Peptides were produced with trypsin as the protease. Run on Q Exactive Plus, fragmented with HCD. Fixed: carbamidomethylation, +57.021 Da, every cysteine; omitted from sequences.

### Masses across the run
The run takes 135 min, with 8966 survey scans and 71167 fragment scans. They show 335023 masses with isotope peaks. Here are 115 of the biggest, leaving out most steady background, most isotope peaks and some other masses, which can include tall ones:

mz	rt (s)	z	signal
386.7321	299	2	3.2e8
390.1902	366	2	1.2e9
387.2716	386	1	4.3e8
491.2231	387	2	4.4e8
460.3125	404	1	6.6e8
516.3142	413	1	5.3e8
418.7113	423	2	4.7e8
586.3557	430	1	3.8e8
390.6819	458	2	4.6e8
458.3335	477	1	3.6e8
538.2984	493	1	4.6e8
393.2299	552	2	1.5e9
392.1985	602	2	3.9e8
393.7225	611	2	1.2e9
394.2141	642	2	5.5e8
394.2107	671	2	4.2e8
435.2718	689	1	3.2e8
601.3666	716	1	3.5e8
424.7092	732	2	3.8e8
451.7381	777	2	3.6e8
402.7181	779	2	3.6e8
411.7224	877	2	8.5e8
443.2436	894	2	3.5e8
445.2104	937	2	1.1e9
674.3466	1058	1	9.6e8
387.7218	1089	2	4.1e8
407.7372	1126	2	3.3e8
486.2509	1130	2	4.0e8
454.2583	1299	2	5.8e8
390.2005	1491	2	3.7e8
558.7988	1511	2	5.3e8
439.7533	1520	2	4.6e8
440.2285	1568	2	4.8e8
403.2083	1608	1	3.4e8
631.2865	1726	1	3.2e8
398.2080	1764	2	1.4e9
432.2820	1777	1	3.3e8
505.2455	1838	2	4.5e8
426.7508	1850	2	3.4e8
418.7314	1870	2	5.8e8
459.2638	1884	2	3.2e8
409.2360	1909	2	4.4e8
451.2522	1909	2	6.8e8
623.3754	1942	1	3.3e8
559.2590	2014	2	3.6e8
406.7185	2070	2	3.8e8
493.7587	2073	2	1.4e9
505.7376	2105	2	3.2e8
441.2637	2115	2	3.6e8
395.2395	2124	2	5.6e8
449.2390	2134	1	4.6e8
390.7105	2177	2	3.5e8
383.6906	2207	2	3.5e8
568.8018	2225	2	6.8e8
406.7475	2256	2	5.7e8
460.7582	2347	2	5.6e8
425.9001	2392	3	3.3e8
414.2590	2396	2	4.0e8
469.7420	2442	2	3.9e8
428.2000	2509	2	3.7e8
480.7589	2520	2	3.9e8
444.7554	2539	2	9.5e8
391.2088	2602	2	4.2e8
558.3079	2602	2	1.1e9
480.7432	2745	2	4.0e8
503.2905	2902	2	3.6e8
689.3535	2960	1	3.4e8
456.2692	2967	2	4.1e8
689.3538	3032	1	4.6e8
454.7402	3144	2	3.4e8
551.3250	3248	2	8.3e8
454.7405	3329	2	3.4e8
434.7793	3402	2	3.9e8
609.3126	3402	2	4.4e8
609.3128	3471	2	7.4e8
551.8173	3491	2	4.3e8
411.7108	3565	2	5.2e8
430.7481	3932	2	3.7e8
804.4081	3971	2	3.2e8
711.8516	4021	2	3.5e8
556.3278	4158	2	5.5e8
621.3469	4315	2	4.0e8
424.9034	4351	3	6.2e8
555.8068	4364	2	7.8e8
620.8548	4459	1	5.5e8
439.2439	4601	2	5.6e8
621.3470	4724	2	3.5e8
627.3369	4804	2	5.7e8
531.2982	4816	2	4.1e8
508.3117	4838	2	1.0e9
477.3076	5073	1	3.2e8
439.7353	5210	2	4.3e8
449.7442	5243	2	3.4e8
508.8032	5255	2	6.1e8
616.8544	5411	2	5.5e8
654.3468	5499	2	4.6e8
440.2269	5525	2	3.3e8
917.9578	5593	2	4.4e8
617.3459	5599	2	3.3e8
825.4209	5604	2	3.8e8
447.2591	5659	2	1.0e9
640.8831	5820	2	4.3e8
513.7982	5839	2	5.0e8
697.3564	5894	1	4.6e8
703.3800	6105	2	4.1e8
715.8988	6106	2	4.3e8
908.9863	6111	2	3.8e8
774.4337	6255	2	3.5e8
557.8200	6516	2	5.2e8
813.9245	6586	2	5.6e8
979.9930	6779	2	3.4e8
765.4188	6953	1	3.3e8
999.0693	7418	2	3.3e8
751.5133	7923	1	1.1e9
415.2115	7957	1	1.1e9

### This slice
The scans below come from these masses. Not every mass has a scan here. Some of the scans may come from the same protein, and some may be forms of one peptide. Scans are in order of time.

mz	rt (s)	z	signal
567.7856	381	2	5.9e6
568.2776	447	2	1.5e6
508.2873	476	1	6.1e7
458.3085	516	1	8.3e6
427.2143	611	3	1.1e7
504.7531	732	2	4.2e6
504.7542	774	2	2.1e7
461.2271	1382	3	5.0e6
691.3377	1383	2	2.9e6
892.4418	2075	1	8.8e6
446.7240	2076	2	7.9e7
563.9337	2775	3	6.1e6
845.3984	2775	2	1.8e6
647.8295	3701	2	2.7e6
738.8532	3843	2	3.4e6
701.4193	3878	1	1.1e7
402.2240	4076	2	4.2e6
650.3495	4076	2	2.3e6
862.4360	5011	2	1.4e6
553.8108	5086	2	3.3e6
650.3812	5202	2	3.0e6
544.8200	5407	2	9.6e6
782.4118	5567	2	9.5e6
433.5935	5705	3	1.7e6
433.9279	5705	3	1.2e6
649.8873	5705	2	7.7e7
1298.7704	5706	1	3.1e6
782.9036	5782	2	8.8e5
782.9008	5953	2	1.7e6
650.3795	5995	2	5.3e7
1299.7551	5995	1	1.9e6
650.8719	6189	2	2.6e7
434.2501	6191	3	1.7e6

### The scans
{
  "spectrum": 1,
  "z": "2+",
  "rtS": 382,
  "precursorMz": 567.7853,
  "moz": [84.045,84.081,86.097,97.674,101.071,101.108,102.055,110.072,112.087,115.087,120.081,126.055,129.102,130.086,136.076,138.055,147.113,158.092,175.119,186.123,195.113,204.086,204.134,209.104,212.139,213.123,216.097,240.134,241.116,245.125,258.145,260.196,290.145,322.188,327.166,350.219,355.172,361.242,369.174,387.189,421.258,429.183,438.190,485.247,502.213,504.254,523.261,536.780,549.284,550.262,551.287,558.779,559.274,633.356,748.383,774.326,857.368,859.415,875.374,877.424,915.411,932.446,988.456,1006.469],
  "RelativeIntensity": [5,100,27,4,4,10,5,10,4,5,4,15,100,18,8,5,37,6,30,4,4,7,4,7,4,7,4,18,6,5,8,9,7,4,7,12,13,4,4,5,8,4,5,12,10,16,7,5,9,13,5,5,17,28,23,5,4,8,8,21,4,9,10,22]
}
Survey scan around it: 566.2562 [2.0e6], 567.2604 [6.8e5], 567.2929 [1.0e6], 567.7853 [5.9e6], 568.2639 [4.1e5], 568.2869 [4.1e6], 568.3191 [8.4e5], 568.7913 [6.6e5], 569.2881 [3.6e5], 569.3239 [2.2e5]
Plausible peptides: {"KEEN[Deamidated]GTNTLK": "99%"}
Peak assignments: 84.045 [E-H2O immonium] | 84.081 [K-NH3 immonium] | 86.097 [L/I immonium] | 101.108 [a1+] | 102.055 [E immonium] | 129.102 [y1-H2O+] | 130.086 [y1-NH3+] | 147.113 [y1+] | 240.134 [b2-H2O+] | 241.116 [b2-NH3+] | 258.145 [b2+] | 260.196 [y2+] | 361.242 [y3+] | 369.174 [b3-H2O+] | 387.189 [b3+] | 429.183 [b8-H2O++] | 438.190 [b8++] | 502.213 [b4+] | 558.779 [precursor-H2O++] | 559.274 [precursor-NH3++] | 633.356 [y6+] | 748.383 [y7+] | 774.326 [b7+] | 857.368 [b8-H2O+] | 859.415 [y8-H2O+] | 875.374 [b8+] | 877.424 [y8+] | 988.456 [b9+] | 1006.469 [y9+]

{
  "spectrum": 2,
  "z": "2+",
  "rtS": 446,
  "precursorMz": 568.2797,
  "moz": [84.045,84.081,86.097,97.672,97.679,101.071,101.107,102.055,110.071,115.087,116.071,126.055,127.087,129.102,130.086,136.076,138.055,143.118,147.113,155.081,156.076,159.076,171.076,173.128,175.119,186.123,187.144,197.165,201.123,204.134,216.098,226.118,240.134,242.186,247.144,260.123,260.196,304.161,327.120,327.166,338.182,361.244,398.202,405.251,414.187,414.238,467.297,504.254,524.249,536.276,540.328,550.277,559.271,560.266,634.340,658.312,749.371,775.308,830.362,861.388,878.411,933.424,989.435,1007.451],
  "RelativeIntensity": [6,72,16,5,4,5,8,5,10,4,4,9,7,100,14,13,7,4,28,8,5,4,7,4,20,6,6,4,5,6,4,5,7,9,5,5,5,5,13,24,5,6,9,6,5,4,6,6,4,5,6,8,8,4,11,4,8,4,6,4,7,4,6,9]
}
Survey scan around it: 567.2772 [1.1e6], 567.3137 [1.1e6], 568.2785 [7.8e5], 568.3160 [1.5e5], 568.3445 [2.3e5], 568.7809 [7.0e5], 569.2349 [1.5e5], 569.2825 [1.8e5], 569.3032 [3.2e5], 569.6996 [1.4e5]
Compared with scan 1, the neutral mass is about 0.99 Da heavier. Shared peaks include scan 1's y1+, y2+ and y3+. Shifted by that mass: that scan's b7+ to 775.308, b9+ to 989.435, y6+ to 634.340, y7+ to 749.371, y8+ to 878.411.
Plausible peptides: {"KEEN[Deamidated]GTN[Deamidated]TLK": "98%"}
Peak assignments: 84.045 [E-H2O immonium] | 84.081 [K-NH3 immonium] | 86.097 [L/I immonium] | 101.107 [a1+] | 102.055 [E immonium] | 129.102 [y1-H2O+] | 130.086 [y1-NH3+] | 147.113 [y1+] | 240.134 [b2-H2O+] | 242.186 [y2-H2O+] | 260.196 [y2+] | 361.244 [y3+] | 559.271 [precursor-H2O++] | 634.340 [y6+] | 749.371 [y7+] | 775.308 [b7+] | 861.388 [y8-NH3+] | 878.411 [y8+] | 989.435 [b9+] | 1007.451 [y9+]

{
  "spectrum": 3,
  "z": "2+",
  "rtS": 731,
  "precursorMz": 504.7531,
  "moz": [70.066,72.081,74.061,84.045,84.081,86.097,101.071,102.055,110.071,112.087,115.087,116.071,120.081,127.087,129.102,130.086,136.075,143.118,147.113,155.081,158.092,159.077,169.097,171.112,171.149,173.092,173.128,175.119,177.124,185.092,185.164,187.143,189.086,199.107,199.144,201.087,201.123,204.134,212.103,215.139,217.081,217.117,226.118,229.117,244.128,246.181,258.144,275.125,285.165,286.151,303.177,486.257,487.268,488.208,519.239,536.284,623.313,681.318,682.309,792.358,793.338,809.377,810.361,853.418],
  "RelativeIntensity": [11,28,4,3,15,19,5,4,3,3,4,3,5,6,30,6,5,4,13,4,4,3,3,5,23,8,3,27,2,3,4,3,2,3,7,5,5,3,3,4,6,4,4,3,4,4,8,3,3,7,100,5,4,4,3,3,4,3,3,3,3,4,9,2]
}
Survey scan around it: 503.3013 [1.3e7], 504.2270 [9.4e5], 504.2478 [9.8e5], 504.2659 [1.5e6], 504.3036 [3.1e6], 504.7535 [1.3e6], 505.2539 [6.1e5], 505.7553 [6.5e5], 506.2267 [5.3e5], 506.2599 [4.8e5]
Plausible peptides: {"VVQYNQ[Deamidated]EK": "45%", "VVQYN[Deamidated]QEK": "30%", "other": "25%"}
Peak assignments under the best match: 72.081 [V immonium] | 84.045 [E-H2O immonium] | 84.081 [K-NH3 immonium] | 101.071 [Q immonium] | 102.055 [E immonium] | 129.102 [y1-H2O+] | 130.086 [y1-NH3+] | 136.075 [Y immonium] | 147.113 [y1+] | 171.149 [a2+] | 199.144 [b2+] | 258.144 [y2-H2O+] | 519.239 [y4+] | 682.309 [y5+] | 792.358 [y6-H2O+] | 793.338 [y6-NH3+] | 810.361 [y6+]

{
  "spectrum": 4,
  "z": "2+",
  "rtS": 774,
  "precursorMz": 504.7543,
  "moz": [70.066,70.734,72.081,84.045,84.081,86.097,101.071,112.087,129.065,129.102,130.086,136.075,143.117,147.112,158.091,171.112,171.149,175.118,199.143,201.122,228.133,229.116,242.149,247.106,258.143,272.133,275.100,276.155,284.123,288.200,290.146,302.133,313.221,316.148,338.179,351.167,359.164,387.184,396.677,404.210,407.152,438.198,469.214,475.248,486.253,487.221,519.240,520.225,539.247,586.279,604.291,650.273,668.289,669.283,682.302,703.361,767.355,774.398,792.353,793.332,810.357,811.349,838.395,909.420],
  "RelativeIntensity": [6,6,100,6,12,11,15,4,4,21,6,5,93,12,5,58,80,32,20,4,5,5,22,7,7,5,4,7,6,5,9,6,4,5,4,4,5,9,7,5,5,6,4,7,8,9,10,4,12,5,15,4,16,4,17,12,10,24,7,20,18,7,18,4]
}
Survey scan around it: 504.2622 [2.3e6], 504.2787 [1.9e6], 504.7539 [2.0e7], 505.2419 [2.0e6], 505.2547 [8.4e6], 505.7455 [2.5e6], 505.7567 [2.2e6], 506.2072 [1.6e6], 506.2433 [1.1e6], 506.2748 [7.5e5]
Plausible peptides: {"VVQYN[Deamidated]QEK": "95%"}
Peak assignments: 72.081 [V immonium] | 84.045 [E-H2O immonium] | 84.081 [K-NH3 immonium] | 101.071 [Q immonium] | 129.102 [y1-H2O+] | 130.086 [y1-NH3+] | 136.075 [Y immonium] | 147.112 [y1+] | 171.149 [a2+] | 199.143 [b2+] | 258.143 [y2-H2O+] | 276.155 [y2+] | 387.184 [y3-NH3+] | 396.677 [y6-H2O++] | 404.210 [y3+] | 407.152 [internal QYN[Deamidated]] | 519.240 [y4+] | 682.302 [y5+] | 792.353 [y6-H2O+] | 793.332 [y6-NH3+] | 810.357 [y6+] | 909.420 [y7+]

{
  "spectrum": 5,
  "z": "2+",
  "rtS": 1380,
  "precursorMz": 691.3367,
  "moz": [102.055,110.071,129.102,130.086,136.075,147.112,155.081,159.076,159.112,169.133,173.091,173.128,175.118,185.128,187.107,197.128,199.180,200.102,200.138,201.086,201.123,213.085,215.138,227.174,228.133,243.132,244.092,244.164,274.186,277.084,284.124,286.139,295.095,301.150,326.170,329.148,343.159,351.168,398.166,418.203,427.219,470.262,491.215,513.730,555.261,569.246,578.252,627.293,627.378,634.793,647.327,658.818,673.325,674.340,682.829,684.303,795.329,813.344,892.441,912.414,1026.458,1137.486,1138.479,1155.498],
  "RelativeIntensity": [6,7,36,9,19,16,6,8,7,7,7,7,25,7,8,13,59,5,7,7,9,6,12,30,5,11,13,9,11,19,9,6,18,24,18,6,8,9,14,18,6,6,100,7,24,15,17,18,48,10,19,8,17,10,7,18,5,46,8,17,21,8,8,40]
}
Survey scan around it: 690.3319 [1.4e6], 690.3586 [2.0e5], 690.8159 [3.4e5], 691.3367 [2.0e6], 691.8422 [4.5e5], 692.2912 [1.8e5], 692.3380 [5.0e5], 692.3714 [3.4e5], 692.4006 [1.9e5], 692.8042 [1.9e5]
Plausible peptides: {"IIENVEEHGGER": "99%"}
Peak assignments: 102.055 [E immonium] | 110.071 [H immonium] | 175.118 [y1+] | 199.180 [a2+] | 215.138 [internal IE-CO] | 227.174 [b2+] | 243.132 [internal IE] | 244.092 [internal EN] | 343.159 [internal ENV] | 418.203 [y4+] | 470.262 [b4+] | 513.730 [y9++] | 555.261 [y5+] | 569.246 [y10-H2O++] | 578.252 [y10++] | 634.793 [y11++] | 682.829 [precursor-NH3++] | 684.303 [y6+] | 795.329 [y7-H2O+] | 813.344 [y7+] | 912.414 [y8+] | 1026.458 [y9+] | 1137.486 [y10-H2O+] | 1138.479 [y10-NH3+] | 1155.498 [y10+]

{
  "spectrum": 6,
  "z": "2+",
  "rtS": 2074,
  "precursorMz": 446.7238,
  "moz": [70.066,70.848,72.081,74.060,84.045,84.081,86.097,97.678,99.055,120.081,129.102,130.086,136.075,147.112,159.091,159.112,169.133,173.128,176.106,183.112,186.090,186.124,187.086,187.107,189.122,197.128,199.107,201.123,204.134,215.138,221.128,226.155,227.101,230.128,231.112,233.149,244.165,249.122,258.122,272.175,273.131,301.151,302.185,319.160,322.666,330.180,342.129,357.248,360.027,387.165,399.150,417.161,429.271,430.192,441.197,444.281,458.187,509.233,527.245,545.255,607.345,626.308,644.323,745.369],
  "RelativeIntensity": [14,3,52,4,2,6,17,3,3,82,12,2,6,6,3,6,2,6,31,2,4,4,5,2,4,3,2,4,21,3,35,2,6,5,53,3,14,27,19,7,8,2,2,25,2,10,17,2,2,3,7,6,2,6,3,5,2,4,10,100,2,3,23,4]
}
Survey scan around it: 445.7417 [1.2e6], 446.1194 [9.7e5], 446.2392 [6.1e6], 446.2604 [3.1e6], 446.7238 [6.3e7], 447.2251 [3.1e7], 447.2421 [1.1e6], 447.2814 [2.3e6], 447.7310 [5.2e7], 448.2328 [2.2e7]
Plausible peptides: {"FTVPEN[Deamidated]GK": "99%"}
Peak assignments: 70.066 [P immonium] | 72.081 [V immonium] | 74.060 [T immonium] | 84.045 [E-H2O immonium] | 84.081 [K-NH3 immonium] | 120.081 [F immonium] | 129.102 [y1-H2O+] | 130.086 [y1-NH3+] | 147.112 [y1+] | 169.133 [internal VP-CO] | 173.128 [internal TV-CO] | 183.112 [internal TV-H2O] | 186.124 [y2-H2O+] | 187.107 [y2-NH3+] | 197.128 [internal VP] | 199.107 [internal PE-CO] | 201.123 [internal TV] | 204.134 [y2+] | 221.128 [a2+] | 227.101 [internal PE] | 231.112 [b2-H2O+] | 249.122 [b2+] | 273.131 [y5++] | 301.151 [y3-H2O+] | 319.160 [y3+] | 322.666 [y6++] | 330.180 [b3-H2O+] | 342.129 [internal PEN[Deamidated]] | 399.150 [internal PEN[Deamidated]G] | 430.192 [y4-H2O+] | 441.197 [internal VPEN[Deamidated]] | 527.245 [y5-H2O+] | 545.255 [y5+] | 626.308 [y6-H2O+] | 644.323 [y6+] | 745.369 [y7+]

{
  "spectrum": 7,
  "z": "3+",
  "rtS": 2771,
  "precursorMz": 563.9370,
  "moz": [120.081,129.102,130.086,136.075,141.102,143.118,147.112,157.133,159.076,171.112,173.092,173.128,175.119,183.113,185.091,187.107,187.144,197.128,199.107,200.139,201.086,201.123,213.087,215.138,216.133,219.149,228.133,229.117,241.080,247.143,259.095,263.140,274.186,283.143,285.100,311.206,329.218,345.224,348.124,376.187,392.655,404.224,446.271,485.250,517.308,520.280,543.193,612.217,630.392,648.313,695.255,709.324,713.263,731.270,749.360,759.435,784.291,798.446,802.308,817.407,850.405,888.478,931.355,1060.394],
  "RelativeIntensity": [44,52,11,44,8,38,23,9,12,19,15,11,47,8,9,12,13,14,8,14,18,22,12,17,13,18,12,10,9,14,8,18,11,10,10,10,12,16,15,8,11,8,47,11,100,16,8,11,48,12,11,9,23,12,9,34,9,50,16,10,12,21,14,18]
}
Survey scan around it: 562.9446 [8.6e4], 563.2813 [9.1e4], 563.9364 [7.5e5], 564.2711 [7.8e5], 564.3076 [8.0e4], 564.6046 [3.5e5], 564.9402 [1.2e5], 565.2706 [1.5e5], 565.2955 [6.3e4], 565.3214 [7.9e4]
Plausible peptides: {"M[Oxidation]HGGSGSTAEEIATAVR": "90%"}
Peak assignments: 175.119 [y1+] | 274.186 [y2+] | 285.100 [b2+] | 345.224 [y3+] | 392.655 [b9-H2O++] | 446.271 [y4+] | 517.308 [y5+] | 543.193 [b6+] | 612.217 [b7-H2O+] | 630.392 [y6+] | 713.263 [b8-H2O+] | 731.270 [b8+] | 759.435 [y7+] | 802.308 [b9+] | 888.478 [y8+] | 931.355 [b10+] | 1060.394 [b11+]

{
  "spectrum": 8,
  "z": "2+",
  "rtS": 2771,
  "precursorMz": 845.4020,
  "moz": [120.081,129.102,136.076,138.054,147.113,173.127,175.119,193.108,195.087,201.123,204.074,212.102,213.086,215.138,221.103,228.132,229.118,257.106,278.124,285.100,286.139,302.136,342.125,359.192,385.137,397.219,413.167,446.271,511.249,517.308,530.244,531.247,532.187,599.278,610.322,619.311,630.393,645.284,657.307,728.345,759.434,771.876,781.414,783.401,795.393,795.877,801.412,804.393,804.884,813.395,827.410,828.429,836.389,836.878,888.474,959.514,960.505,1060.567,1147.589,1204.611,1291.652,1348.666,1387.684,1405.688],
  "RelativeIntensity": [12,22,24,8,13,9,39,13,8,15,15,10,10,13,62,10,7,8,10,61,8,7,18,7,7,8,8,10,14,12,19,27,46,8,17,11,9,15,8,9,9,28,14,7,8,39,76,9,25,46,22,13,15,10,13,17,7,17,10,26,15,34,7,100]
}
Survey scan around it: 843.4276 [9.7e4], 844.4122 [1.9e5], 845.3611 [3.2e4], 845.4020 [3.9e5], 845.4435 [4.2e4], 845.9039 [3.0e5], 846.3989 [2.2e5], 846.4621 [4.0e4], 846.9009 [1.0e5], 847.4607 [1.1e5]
Same neutral mass as scan 7, at another charge and at about the same time. Recurring here: that scan's b2+, y1+, y4+, y5+, y6+, y7+ and y8+.
Plausible peptides: {"M[Oxidation]HGGSGSTAEEIATAVR": "90%"}
Peak assignments: 175.119 [y1+] | 221.103 [b2-CH4SO+] | 257.106 [a2+] | 278.124 [b3-CH4SO+] | 285.100 [b2+] | 302.136 [internal TAE] | 342.125 [b3+] | 446.271 [y4+] | 517.308 [y5+] | 630.393 [y6+] | 759.434 [y7+] | 771.876 [y16++] | 813.395 [precursor-CH4SO++] | 836.389 [precursor-H2O++] | 836.878 [precursor-NH3++] | 888.474 [y8+] | 959.514 [y9+] | 1060.567 [y10+] | 1147.589 [y11+] | 1204.611 [y12+] | 1291.652 [y13+] | 1348.666 [y14+] | 1387.684 [y15-H2O+] | 1405.688 [y15+]

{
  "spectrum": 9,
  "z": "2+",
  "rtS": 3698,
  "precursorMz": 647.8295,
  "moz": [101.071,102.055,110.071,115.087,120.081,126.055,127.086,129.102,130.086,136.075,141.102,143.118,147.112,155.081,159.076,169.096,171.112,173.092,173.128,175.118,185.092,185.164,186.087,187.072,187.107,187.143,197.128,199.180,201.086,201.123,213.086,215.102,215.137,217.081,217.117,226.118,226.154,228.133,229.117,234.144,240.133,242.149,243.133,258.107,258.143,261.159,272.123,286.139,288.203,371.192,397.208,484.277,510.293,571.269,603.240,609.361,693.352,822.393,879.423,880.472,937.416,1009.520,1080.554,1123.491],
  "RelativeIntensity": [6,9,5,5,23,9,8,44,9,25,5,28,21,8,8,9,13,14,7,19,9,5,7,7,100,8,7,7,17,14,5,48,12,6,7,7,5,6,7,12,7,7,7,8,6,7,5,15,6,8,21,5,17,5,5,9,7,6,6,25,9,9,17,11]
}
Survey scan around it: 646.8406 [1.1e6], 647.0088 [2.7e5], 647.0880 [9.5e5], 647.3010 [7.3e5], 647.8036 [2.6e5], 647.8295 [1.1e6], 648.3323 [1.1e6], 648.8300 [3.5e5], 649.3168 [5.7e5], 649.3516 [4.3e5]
Plausible peptides: {"DVAEGDVVIYSK": "99%"}
Peak assignments: 102.055 [E immonium] | 129.102 [y1-H2O+] | 130.086 [y1-NH3+] | 136.075 [Y immonium] | 143.118 [internal VA-CO] | 147.112 [y1+] | 159.076 [internal EG-CO] | 171.112 [internal VA] | 173.092 [internal AE-CO] | 187.072 [internal EG] | 187.107 [a2+] | 201.086 [internal AE] | 215.102 [b2+] | 217.117 [y2-NH3+] | 234.144 [y2+] | 258.107 [internal AEG] | 258.143 [a3+] | 272.123 [internal GDV] | 286.139 [b3+] | 371.192 [internal GDVV] | 397.208 [y3+] | 510.293 [y4+] | 609.361 [y5+] | 880.472 [y8+] | 1009.520 [y9+] | 1080.554 [y10+]

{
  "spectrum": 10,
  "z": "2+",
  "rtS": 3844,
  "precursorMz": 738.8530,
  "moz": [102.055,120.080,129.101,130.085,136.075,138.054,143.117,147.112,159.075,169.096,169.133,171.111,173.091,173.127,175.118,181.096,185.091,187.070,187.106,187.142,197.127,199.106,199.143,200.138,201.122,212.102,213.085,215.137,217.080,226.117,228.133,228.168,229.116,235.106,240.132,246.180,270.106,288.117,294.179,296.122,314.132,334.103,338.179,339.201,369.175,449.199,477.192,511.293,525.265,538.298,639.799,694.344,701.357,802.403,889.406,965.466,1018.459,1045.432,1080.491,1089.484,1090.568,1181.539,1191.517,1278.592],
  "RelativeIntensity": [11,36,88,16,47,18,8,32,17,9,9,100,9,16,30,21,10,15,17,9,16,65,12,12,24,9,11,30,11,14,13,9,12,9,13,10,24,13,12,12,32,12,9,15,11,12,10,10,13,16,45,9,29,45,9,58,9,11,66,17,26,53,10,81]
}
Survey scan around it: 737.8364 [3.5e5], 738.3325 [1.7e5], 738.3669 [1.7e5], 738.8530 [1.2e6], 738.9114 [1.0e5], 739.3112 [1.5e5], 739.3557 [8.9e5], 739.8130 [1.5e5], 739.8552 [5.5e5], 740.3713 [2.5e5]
Plausible peptides: {"PTPTDYTYTVYR": "99%"}
Peak assignments: 136.075 [Y immonium] | 171.111 [a2+] | 173.127 [internal TV-CO] | 175.118 [y1+] | 181.096 [b2-H2O+] | 199.106 [b2+] | 201.122 [internal TV] | 217.080 [internal TD] | 296.122 [internal PTD-H2O] | 314.132 [internal PTD] | 338.179 [y2+] | 477.192 [internal PTDY] | 538.298 [y4+] | 639.799 [y10++] | 701.357 [y5+] | 802.403 [y6+] | 965.466 [y7+] | 1080.491 [y8+] | 1181.539 [y9+] | 1278.592 [y10+]

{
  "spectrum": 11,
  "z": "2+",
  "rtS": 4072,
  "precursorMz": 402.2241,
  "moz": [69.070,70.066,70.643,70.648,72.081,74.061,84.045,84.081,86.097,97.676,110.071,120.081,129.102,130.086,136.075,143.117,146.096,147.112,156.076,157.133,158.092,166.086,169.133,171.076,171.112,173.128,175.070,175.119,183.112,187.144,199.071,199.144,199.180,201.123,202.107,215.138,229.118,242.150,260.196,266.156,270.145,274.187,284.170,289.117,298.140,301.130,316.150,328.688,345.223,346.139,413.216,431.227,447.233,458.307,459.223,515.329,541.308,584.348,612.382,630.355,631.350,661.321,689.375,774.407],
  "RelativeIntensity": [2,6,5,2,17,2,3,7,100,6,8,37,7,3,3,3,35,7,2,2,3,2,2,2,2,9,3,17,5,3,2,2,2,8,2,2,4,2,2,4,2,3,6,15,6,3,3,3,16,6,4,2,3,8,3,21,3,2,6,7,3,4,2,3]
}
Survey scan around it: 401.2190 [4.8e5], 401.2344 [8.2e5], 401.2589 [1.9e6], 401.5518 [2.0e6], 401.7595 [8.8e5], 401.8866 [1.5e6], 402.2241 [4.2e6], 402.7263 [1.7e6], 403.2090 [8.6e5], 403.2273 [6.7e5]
Plausible peptides: {"[Delta:H(2)C(2)]-FDGLAVR": "90%"}
Peak assignments: 72.081 [V immonium] | 86.097 [L/I immonium] | 120.081 [F immonium] | 143.117 [internal GL-CO] | 146.096 [a1+] | 158.092 [y1-NH3+] | 171.112 [internal GL] | 175.119 [y1+] | 242.150 [internal GLA] | 274.187 [y2+] | 289.117 [b2+] | 345.223 [y3+] | 346.139 [b3+] | 431.227 [a4+] | 458.307 [y4+] | 459.223 [b4+] | 515.329 [y5+] | 630.355 [y6+]

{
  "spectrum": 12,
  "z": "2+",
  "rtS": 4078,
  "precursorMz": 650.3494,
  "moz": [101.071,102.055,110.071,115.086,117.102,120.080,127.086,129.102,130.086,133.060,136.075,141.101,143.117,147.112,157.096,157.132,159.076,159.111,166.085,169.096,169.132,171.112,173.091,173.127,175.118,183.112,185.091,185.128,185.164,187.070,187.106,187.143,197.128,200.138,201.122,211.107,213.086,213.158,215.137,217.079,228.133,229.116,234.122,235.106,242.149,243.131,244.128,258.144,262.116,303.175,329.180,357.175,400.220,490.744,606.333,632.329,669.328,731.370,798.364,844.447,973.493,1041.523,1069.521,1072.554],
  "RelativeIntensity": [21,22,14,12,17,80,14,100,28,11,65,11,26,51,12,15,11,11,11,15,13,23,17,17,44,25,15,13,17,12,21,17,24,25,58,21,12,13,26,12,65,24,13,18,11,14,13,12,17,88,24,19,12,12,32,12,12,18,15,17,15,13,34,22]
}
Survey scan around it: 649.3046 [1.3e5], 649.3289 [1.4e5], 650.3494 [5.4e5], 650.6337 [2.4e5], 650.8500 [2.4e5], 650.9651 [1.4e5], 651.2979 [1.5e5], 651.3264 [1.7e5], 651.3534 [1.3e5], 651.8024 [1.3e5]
Plausible peptides: {"VQVELAEIDQR": "99%"}
Peak assignments: 101.071 [Q immonium] | 102.055 [E immonium] | 175.118 [y1+] | 200.138 [a2+] | 211.107 [b2-NH3+] | 228.133 [b2+] | 303.175 [y2+] | 357.175 [internal QVE] | 731.370 [y6+] | 844.447 [y7+] | 973.493 [y8+] | 1072.554 [y9+]

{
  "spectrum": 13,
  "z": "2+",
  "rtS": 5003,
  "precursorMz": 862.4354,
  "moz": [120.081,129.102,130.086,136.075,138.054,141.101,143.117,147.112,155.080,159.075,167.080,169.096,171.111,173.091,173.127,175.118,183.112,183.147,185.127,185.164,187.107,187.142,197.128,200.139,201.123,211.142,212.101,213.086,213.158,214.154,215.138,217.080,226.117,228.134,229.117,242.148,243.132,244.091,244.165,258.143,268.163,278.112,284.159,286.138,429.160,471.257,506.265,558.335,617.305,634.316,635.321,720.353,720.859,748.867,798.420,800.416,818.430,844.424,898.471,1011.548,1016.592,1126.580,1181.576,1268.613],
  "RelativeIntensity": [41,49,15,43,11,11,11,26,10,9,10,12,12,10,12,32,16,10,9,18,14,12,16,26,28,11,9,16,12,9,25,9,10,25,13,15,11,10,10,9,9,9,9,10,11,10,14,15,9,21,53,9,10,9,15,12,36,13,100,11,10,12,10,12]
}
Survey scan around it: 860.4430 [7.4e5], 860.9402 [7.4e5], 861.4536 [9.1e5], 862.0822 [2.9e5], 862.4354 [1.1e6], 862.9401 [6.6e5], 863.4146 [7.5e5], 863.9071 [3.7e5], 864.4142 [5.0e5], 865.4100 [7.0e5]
Plausible peptides: {"NIGPDTDIPAGDIGVGGR": "90%"}
Peak assignments: 175.118 [y1+] | 200.139 [a2+] | 226.117 [internal PAG] | 228.134 [b2+] | 244.091 [internal AGD] | 268.163 [internal IGP] | 286.138 [internal GDI] | 429.160 [internal PDTD] | 558.335 [y6+] | 720.353 [y15++] | 720.859 [y15++ iso1] | 748.867 [y16++] | 898.471 [y10+] | 1011.548 [y11+] | 1126.580 [y12+]

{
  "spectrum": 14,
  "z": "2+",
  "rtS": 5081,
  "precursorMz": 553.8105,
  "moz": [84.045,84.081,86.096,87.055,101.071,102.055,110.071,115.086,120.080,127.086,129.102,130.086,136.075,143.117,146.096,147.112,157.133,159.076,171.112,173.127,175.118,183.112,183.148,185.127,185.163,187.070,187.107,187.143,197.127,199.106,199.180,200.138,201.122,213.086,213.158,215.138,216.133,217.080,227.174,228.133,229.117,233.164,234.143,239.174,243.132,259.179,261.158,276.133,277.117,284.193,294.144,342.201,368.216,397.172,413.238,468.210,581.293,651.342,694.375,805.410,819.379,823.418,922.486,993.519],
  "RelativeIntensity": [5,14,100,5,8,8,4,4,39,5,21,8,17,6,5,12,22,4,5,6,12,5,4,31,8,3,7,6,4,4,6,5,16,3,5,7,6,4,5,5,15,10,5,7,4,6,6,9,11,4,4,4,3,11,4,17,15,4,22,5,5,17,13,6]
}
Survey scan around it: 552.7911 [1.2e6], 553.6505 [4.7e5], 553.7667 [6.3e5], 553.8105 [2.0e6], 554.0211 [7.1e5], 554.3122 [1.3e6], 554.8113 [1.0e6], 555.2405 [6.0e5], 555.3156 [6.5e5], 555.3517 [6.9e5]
Plausible peptides: {"LAVELLAM[Dioxidation]SK": "90%"}
Peak assignments: 84.045 [E-H2O immonium] | 84.081 [K-NH3 immonium] | 86.096 [L/I immonium] | 102.055 [E immonium] | 129.102 [y1-H2O+] | 130.086 [y1-NH3+] | 143.117 [internal AV-CO] | 147.112 [y1+] | 157.133 [a2+] | 171.112 [internal AV] | 185.127 [b2+] | 199.180 [internal LL-CO] | 201.122 [internal VE-CO] | 215.138 [internal EL-CO] | 216.133 [y2-H2O+] | 227.174 [internal LL] | 229.117 [internal VE] | 234.143 [y2+] | 243.132 [internal EL] | 284.193 [b3+] | 342.201 [internal VEL] | 397.172 [y3+] | 413.238 [b4+] | 468.210 [y4+] | 581.293 [y5+] | 694.375 [y6+] | 805.410 [y7-H2O+] | 823.418 [y7+] | 922.486 [y8+] | 993.519 [y9+]

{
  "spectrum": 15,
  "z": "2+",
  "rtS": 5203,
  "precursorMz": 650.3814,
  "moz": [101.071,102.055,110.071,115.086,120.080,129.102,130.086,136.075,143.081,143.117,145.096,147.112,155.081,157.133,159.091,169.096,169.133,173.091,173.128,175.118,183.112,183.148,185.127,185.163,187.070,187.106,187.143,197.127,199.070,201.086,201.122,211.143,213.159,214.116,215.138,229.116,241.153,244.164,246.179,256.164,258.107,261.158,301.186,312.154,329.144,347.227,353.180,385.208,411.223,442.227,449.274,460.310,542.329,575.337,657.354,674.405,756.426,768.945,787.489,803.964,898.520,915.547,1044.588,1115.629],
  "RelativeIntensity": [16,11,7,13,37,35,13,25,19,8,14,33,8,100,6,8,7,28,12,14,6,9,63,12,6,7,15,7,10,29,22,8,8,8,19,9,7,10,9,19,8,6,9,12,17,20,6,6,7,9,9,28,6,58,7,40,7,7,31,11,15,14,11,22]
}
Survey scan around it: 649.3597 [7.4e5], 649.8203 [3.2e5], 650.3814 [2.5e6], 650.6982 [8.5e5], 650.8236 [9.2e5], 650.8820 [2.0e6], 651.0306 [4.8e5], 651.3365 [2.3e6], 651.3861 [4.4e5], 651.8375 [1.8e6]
Plausible peptides: {"AIAEQLVN[Deamidated]LTVK": "99%"}
Peak assignments: 101.071 [Q immonium] | 102.055 [E immonium] | 129.102 [y1-H2O+] | 130.086 [y1-NH3+] | 147.112 [y1+] | 157.133 [a2+] | 173.091 [internal AE-CO] | 173.128 [internal TV-CO] | 183.112 [internal TV-H2O] | 185.127 [b2+] | 185.163 [internal LV-CO] | 187.143 [internal LT-CO] | 197.127 [internal LT-H2O] | 201.086 [internal AE] | 201.122 [internal TV] | 213.159 [internal LV] | 215.138 [internal LT] | 229.116 [internal N[Deamidated]L] | 246.179 [y2+] | 256.164 [b3+] | 258.107 [internal EQ] | 329.144 [internal AEQ] | 347.227 [y3+] | 385.208 [b4+] | 442.227 [internal IAEQ] | 449.274 [y8-H2O++] | 460.310 [y4+] | 575.337 [y5+] | 674.405 [y6+] | 787.489 [y7+] | 898.520 [y8-NH3+] | 915.547 [y8+] | 1044.588 [y9+] | 1115.629 [y10+]

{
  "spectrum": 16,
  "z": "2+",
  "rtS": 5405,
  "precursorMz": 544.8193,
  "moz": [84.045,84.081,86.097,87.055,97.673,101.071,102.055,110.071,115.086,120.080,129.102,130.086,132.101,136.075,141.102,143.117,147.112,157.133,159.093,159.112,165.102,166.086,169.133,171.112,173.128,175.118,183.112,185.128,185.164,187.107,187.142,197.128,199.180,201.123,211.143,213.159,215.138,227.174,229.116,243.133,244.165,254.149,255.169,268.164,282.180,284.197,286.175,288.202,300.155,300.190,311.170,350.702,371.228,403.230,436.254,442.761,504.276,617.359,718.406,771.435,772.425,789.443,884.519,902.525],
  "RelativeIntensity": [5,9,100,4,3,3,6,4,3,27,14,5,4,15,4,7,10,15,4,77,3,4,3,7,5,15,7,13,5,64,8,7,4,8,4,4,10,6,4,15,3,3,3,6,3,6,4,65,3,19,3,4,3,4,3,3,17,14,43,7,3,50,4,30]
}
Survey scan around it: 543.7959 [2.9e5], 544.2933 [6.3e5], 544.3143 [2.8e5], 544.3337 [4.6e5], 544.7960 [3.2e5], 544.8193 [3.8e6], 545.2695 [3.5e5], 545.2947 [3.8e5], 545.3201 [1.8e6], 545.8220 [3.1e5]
Plausible peptides: {"SVLATITDIR": "99%"}
Peak assignments: 86.097 [L/I immonium] | 157.133 [internal LA-CO] | 159.112 [a2+] | 175.118 [y1+] | 185.128 [internal LA] | 185.164 [internal VL-CO] | 187.107 [b2+] | 187.142 [internal TI-CO] | 197.128 [internal TI-H2O] | 201.123 [internal DI-CO] | 213.159 [internal VL] | 215.138 [internal TI] | 229.116 [internal DI] | 268.164 [internal LAT-H2O] | 282.180 [b3-H2O+] | 284.197 [internal VLA] | 286.175 [internal LAT] | 288.202 [y2+] | 300.190 [b3+] | 350.702 [y6-H2O++] | 371.228 [b4+] | 403.230 [y3+] | 442.761 [y8-H2O++] | 504.276 [y4+] | 617.359 [y5+] | 718.406 [y6+] | 771.435 [y7-H2O+] | 789.443 [y7+] | 884.519 [y8-H2O+] | 902.525 [y8+]

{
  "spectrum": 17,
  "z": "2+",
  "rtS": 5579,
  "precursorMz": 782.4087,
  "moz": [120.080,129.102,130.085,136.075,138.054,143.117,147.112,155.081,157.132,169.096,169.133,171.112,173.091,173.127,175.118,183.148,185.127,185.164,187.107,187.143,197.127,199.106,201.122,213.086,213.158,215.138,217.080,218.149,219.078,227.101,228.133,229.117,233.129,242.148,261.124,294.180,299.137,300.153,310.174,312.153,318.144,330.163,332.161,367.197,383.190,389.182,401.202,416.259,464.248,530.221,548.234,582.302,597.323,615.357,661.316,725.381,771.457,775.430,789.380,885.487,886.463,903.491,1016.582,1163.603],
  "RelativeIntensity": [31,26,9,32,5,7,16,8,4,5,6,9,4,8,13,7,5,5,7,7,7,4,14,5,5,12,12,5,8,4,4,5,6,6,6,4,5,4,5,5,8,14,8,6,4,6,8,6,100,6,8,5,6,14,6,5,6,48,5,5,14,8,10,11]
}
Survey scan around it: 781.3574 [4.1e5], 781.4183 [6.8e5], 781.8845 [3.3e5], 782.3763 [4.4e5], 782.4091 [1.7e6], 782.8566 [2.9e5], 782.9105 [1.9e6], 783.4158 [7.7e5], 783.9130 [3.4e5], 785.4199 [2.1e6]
Plausible peptides: {"TN[Deamidated]LAM[Oxidation]LQPTIPGYK": "98%"}
Peak assignments: 129.102 [y1-H2O+] | 130.085 [y1-NH3+] | 136.075 [Y immonium] | 147.112 [y1+] | 155.081 [internal PG] | 157.132 [internal LA-CO] | 171.112 [internal PT-CO] | 185.127 [internal LA] | 187.143 [internal TI-CO] | 197.127 [internal TI-H2O] | 199.106 [internal PT] | 201.122 [internal N[Deamidated]L-CO] | 215.138 [internal TI] | 217.080 [b2+] | 219.078 [internal AM[Oxidation]] | 229.117 [internal N[Deamidated]L] | 233.129 [internal M[Oxidation]L-CO] | 242.148 [internal LQ] | 261.124 [internal M[Oxidation]L] | 300.153 [internal N[Deamidated]LA] | 310.174 [y2+] | 312.153 [b3-H2O+] | 318.144 [internal PGY] | 330.163 [b3+] | 332.161 [internal LAM[Oxidation]] | 367.197 [y3+] | 383.190 [b4-H2O+] | 389.182 [internal M[Oxidation]LQ] | 401.202 [b4+] | 464.248 [y4+] | 530.221 [b5-H2O+] | 548.234 [b5+] | 582.302 [y10++] | 597.323 [b6-CH4SO+] | 661.316 [b6+] | 725.381 [b7-CH4SO+] | 775.430 [y7+] | 789.380 [b7+] | 885.487 [y8-H2O+] | 886.463 [y8-NH3+] | 903.491 [y8+] | 1016.582 [y9+] | 1163.603 [y10+]

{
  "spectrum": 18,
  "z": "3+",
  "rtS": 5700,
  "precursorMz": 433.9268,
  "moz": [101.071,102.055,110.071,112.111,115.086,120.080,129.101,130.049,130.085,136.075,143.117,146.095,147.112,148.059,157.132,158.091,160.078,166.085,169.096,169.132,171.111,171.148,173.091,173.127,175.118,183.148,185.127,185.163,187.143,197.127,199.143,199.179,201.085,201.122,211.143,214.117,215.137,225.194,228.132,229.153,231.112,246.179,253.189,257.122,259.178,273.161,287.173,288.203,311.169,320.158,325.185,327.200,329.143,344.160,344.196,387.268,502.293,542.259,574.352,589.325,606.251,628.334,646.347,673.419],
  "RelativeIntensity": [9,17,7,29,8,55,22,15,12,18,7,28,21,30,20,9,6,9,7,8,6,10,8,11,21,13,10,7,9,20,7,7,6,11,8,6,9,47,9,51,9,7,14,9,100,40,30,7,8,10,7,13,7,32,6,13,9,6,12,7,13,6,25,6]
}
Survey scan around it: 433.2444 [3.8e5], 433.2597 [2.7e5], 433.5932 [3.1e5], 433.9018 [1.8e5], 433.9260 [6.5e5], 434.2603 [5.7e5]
Plausible peptides: {"AIAEQLVNLTVK with an M+1 precursor": "70%", "other": "30%"}
Peak assignments: 101.071 [Q immonium] | 102.055 [E immonium] | 129.101 [y1-H2O+] | 130.085 [y1-NH3+] | 147.112 [y1+] | 157.132 [a2+] | 185.127 [b2+] | 229.153 [y2-NH3+] | 246.179 [y2+] | 574.352 [y5+] | 673.419 [y6+]

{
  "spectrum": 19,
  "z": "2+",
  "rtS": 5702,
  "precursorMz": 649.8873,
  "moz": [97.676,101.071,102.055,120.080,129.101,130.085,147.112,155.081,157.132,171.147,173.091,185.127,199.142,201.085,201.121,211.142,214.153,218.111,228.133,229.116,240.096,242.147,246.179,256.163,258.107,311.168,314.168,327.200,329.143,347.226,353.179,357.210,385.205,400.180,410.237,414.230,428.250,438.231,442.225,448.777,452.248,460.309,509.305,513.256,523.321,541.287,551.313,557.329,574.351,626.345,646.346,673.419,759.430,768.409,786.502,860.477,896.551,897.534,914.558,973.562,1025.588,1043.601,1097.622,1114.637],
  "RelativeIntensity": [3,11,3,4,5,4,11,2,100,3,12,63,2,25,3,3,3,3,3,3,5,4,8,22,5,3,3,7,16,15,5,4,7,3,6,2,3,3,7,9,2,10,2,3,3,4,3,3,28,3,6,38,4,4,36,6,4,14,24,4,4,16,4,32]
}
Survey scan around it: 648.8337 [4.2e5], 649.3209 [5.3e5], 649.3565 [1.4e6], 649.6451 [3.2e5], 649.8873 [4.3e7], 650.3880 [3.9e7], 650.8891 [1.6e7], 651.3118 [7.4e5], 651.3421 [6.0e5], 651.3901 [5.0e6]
Compared with scan 15, the neutral mass is about 0.99 Da lighter. Recurring here: that scan's b2+, b3+, b4+, y1+, y2+, y3+ and y4+. Shifted by that mass: that scan's y5+ to 574.351, y6+ to 673.419, y7+ to 786.502, y8+ to 914.558, y9+ to 1043.601.
Plausible peptides: {"AIAEQLVNLTVK": "99%"}
Peak assignments: 101.071 [Q immonium] | 102.055 [E immonium] | 129.101 [y1-H2O+] | 130.085 [y1-NH3+] | 147.112 [y1+] | 157.132 [a2+] | 173.091 [internal AE-CO] | 185.127 [b2+] | 201.085 [internal AE] | 201.121 [internal TV] | 214.153 [internal QL-CO] | 228.133 [internal NL] | 240.096 [internal EQ-H2O] | 242.147 [internal QL] | 246.179 [y2+] | 256.163 [b3+] | 258.107 [internal EQ] | 314.168 [internal IAE] | 327.200 [internal LVN] | 329.143 [internal AEQ] | 347.226 [y3+] | 357.210 [a4+] | 385.205 [b4+] | 428.250 [internal VNLT] | 442.225 [internal IAEQ] | 448.777 [y8-H2O++] | 460.309 [y4+] | 557.329 [y5-NH3+] | 574.351 [y5+] | 626.345 [b6+] | 673.419 [y6+] | 786.502 [y7+] | 896.551 [y8-H2O+] | 897.534 [y8-NH3+] | 914.558 [y8+] | 1025.588 [y9-H2O+] | 1043.601 [y9+] | 1114.637 [y10+]

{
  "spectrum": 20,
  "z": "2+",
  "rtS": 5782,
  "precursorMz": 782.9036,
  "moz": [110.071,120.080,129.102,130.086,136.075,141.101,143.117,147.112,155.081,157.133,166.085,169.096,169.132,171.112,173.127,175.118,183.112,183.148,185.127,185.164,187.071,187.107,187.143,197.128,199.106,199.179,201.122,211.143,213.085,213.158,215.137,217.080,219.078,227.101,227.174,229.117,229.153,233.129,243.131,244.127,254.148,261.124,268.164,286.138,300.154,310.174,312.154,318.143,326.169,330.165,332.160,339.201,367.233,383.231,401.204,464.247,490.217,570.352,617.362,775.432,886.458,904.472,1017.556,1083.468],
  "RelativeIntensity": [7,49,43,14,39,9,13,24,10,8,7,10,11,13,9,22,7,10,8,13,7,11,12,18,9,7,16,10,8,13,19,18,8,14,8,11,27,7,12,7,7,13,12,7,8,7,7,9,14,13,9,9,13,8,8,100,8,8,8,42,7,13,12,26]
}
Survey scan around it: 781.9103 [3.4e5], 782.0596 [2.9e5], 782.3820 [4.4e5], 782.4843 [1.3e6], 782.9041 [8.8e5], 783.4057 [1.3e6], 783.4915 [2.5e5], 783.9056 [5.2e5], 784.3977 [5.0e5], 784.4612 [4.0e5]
Relative to scan 17, this peptide measures about 0.99 Da heavier. Shared peaks include scan 17's b2+, b3+, b4+, y1+, y2+, y4+ and y7+. Moved by the same mass: scan 17's y8+ to 904.472, y9+ to 1017.556.
Plausible peptides: {"TN[Deamidated]LAM[Oxidation]LQ[Deamidated]PTIPGYK": "98%"}
Peak assignments: 129.102 [y1-H2O+] | 130.086 [y1-NH3+] | 136.075 [Y immonium] | 147.112 [y1+] | 217.080 [b2+] | 268.164 [internal IPG] | 300.154 [internal N[Deamidated]LA] | 310.174 [y2+] | 312.154 [b3-H2O+] | 318.143 [internal PGY] | 330.165 [b3+] | 332.160 [internal LAM[Oxidation]] | 401.204 [b4+] | 464.247 [y4+] | 775.432 [y7+] | 886.458 [y8-H2O+] | 904.472 [y8+] | 1017.556 [y9+]

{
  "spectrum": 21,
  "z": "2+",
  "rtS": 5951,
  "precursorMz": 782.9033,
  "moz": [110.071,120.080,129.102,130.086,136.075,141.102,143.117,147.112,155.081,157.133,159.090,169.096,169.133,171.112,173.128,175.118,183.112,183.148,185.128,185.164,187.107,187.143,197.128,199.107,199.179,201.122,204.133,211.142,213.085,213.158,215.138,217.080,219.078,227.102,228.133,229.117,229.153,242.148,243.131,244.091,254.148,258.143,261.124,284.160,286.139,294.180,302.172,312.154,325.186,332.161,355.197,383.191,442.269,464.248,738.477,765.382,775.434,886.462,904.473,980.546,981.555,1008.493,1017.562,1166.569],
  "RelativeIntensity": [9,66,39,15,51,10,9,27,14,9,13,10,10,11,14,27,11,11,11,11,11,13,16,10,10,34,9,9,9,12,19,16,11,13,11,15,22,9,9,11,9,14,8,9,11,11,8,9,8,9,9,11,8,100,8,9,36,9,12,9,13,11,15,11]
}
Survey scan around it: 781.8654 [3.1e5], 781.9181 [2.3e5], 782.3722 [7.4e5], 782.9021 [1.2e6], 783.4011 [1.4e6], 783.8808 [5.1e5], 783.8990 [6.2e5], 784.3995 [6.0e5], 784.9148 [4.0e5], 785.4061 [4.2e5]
Same precursor as scan 20, but 3 min later. Shared peaks include that scan's b2+, y1+, y4+, y7+, y8+ and y9+.
Plausible peptides: {"TN[Deamidated]LAM[Oxidation]LQ[Deamidated]PTIPGYK": "90%"}
Peak assignments: 129.102 [y1-H2O+] | 130.086 [y1-NH3+] | 136.075 [Y immonium] | 147.112 [y1+] | 217.080 [b2+] | 302.172 [a3+] | 312.154 [b3-H2O+] | 332.161 [internal LAM[Oxidation]] | 383.191 [b4-H2O+] | 464.248 [y4+] | 775.434 [y7+] | 886.462 [y8-H2O+] | 904.473 [y8+] | 1017.562 [y9+]

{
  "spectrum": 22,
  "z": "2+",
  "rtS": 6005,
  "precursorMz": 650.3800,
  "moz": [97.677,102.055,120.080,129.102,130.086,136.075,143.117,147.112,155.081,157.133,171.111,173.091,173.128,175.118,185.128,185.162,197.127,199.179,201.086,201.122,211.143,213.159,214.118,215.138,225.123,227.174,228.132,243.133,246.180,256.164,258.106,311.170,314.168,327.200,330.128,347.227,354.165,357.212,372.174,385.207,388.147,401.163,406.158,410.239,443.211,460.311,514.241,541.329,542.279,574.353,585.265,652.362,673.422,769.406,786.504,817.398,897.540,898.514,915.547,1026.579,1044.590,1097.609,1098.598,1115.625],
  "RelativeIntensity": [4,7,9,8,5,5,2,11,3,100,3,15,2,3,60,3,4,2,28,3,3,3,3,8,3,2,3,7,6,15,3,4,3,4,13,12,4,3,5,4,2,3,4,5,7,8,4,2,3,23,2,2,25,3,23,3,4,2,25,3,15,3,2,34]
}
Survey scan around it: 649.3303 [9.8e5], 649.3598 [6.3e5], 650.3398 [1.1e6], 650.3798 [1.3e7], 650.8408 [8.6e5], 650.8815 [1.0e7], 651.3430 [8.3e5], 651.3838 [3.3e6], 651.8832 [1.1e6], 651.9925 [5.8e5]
Same precursor as scan 15, but 13 min later. A modification may sit on another residue here, which would move the fragments between the two sites. Shared peaks include scan 15's b4+, y1+, y2+, y3+, y4+, y8+, y9+ and y10+.
Plausible peptides: {"AIAEQ[Deamidated]LVNLTVK": "99%"}
Peak assignments: 102.055 [E immonium] | 129.102 [y1-H2O+] | 130.086 [y1-NH3+] | 147.112 [y1+] | 157.133 [a2+] | 173.091 [internal AE-CO] | 173.128 [internal TV-CO] | 185.128 [b2+] | 185.162 [internal LV-CO] | 197.127 [internal LT-H2O] | 201.086 [internal AE] | 201.122 [internal TV] | 213.159 [internal LV] | 214.118 [internal VN] | 215.138 [internal LT] | 228.132 [internal NL] | 243.133 [internal Q[Deamidated]L] | 246.180 [y2+] | 256.164 [b3+] | 314.168 [internal IAE] | 327.200 [internal LVN] | 330.128 [internal AEQ[Deamidated]] | 347.227 [y3+] | 354.165 [internal EQ[Deamidated]L-H2O] | 357.212 [a4+] | 372.174 [internal EQ[Deamidated]L] | 385.207 [b4+] | 443.211 [internal IAEQ[Deamidated]] | 460.311 [y4+] | 574.353 [y5+] | 673.422 [y6+] | 786.504 [y7+] | 897.540 [y8-H2O+] | 898.514 [y8-NH3+] | 915.547 [y8+] | 1026.579 [y9-H2O+] | 1044.590 [y9+] | 1097.609 [y10-H2O+] | 1098.598 [y10-NH3+] | 1115.625 [y10+]

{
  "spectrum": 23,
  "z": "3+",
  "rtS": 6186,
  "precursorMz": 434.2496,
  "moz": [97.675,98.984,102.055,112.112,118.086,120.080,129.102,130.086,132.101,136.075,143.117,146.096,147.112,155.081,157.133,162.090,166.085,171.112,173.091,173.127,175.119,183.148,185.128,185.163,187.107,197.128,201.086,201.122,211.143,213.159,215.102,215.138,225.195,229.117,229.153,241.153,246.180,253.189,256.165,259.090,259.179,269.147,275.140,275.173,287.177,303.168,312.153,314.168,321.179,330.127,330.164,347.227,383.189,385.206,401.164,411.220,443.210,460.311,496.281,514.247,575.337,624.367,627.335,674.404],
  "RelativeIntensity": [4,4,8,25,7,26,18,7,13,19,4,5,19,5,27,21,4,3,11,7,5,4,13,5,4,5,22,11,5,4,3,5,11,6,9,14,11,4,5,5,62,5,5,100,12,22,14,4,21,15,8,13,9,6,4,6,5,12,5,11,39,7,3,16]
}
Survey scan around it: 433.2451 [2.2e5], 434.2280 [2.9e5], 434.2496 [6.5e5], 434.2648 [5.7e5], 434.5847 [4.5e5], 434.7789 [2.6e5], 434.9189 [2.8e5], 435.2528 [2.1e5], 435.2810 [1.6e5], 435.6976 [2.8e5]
Against scan 15, the neutral mass is about 0.98 Da heavier. Recurring here: scan 15's b3+, b4+, y1+, y2+, y3+, y4+, y5+ and y6+.
Plausible peptides: {"AIAEQ[Deamidated]LVN[Deamidated]LTVK": "99%"}
Peak assignments: 102.055 [E immonium] | 129.102 [y1-H2O+] | 130.086 [y1-NH3+] | 147.112 [y1+] | 157.133 [a2+] | 185.128 [b2+] | 229.153 [y2-NH3+] | 246.180 [y2+] | 256.165 [b3+] | 312.153 [internal N[Deamidated]LT-H2O] | 314.168 [internal IAE] | 330.127 [internal AEQ[Deamidated]] | 330.164 [internal N[Deamidated]LT] | 347.227 [y3+] | 385.206 [b4+] | 443.210 [internal IAEQ[Deamidated]] | 460.311 [y4+] | 514.247 [b5+] | 575.337 [y5+] | 627.335 [b6+] | 674.404 [y6+]

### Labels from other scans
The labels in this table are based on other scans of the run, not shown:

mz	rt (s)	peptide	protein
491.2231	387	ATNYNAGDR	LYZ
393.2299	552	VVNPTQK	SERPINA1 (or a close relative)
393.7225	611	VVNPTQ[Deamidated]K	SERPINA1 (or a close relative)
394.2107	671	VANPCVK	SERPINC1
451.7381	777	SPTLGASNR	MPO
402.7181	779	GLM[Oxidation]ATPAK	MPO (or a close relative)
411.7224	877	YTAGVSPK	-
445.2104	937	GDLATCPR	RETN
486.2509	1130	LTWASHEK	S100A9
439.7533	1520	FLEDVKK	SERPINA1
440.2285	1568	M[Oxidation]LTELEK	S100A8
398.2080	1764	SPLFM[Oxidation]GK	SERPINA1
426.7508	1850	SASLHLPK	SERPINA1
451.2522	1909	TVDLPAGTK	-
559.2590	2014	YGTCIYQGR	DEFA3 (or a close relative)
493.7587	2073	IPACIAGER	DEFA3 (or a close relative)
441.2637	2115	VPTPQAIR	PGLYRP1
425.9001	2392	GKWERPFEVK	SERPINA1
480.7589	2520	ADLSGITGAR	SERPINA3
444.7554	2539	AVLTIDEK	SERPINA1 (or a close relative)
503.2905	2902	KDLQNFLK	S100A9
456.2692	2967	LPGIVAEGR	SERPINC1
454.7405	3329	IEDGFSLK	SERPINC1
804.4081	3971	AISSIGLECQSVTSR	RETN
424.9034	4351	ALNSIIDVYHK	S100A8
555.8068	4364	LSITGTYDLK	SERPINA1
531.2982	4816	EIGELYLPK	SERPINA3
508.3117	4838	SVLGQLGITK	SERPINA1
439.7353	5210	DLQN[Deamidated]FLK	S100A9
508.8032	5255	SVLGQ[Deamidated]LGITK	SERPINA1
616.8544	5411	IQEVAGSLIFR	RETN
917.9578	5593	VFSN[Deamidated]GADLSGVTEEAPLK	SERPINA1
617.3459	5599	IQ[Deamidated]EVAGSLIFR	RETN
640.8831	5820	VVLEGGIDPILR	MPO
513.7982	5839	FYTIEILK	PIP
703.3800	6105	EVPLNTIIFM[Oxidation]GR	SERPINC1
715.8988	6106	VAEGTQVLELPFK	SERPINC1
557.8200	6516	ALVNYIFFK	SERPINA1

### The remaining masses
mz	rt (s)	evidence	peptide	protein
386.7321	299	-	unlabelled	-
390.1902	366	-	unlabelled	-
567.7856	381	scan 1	KEEN[Deamidated]GTNTLK	-
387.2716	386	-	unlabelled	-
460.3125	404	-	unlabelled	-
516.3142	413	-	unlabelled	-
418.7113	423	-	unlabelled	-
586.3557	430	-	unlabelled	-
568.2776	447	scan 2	KEEN[Deamidated]GTN[Deamidated]TLK	-
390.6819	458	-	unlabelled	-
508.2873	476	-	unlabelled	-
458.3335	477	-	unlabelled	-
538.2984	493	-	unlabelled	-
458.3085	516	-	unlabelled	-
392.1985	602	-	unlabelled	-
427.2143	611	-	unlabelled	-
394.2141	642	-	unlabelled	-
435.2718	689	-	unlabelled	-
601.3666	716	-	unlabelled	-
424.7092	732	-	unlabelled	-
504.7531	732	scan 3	VVQYNQ[Deamidated]EK (only a guess)	-
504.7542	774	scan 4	VVQYN[Deamidated]QEK	-
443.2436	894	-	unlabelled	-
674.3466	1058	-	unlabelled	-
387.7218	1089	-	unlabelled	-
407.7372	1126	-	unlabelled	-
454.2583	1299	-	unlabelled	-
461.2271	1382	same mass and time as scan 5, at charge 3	IIENVEEHGGER	-
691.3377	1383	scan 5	IIENVEEHGGER	-
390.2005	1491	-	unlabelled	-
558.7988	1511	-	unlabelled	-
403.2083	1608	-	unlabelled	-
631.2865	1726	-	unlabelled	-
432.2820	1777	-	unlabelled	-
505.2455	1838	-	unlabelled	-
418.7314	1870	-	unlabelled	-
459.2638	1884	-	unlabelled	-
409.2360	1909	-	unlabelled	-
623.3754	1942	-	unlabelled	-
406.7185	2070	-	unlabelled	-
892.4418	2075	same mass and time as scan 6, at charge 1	FTVPEN[Deamidated]GK	-
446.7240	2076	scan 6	FTVPEN[Deamidated]GK	-
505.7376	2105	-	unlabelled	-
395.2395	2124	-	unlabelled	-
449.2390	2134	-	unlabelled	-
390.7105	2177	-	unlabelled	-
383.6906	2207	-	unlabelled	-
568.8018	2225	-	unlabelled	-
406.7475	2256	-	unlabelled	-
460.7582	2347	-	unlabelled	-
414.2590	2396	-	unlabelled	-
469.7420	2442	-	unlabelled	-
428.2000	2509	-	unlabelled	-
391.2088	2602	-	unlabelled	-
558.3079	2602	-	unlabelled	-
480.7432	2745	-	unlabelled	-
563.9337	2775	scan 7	M[Oxidation]HGGSGSTAEEIATAVR	-
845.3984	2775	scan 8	M[Oxidation]HGGSGSTAEEIATAVR	-
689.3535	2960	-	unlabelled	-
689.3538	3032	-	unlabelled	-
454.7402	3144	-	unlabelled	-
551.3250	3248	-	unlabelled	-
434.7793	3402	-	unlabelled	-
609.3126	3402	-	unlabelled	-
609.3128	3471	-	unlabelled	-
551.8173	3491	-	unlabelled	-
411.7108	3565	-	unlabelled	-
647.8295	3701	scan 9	DVAEGDVVIYSK	-
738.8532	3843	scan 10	PTPTDYTYTVYR	-
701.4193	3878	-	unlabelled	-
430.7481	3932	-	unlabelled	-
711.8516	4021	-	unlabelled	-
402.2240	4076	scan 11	[Delta:H(2)C(2)]-FDGLAVR	-
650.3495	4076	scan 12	VQVELAEIDQR	-
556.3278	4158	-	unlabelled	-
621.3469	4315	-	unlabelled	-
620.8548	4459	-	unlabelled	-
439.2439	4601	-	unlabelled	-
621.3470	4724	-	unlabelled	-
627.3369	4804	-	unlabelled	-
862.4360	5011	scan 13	NIGPDTDIPAGDIGVGGR	-
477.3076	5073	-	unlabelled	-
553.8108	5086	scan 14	LAVELLAM[Dioxidation]SK	-
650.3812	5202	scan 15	AIAEQLVN[Deamidated]LTVK	-
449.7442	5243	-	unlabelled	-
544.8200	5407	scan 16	SVLATITDIR	-
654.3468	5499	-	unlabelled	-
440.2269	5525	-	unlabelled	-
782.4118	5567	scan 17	TN[Deamidated]LAM[Oxidation]LQPTIPGYK	-
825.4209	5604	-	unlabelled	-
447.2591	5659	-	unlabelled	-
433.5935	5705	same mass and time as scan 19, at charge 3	AIAEQLVNLTVK	-
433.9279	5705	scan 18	AIAEQLVNLTVK with an M+1 precursor (uncertain)	-
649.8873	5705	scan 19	AIAEQLVNLTVK	-
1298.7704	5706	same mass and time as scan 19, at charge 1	AIAEQLVNLTVK	-
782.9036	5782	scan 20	TN[Deamidated]LAM[Oxidation]LQ[Deamidated]PTIPGYK	-
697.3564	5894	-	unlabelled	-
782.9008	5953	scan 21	TN[Deamidated]LAM[Oxidation]LQ[Deamidated]PTIPGYK	-
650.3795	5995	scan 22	AIAEQ[Deamidated]LVNLTVK	-
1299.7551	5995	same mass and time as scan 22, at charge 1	AIAEQ[Deamidated]LVNLTVK	-
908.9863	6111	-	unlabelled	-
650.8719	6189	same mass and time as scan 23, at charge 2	AIAEQ[Deamidated]LVN[Deamidated]LTVK	-
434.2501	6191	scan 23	AIAEQ[Deamidated]LVN[Deamidated]LTVK	-
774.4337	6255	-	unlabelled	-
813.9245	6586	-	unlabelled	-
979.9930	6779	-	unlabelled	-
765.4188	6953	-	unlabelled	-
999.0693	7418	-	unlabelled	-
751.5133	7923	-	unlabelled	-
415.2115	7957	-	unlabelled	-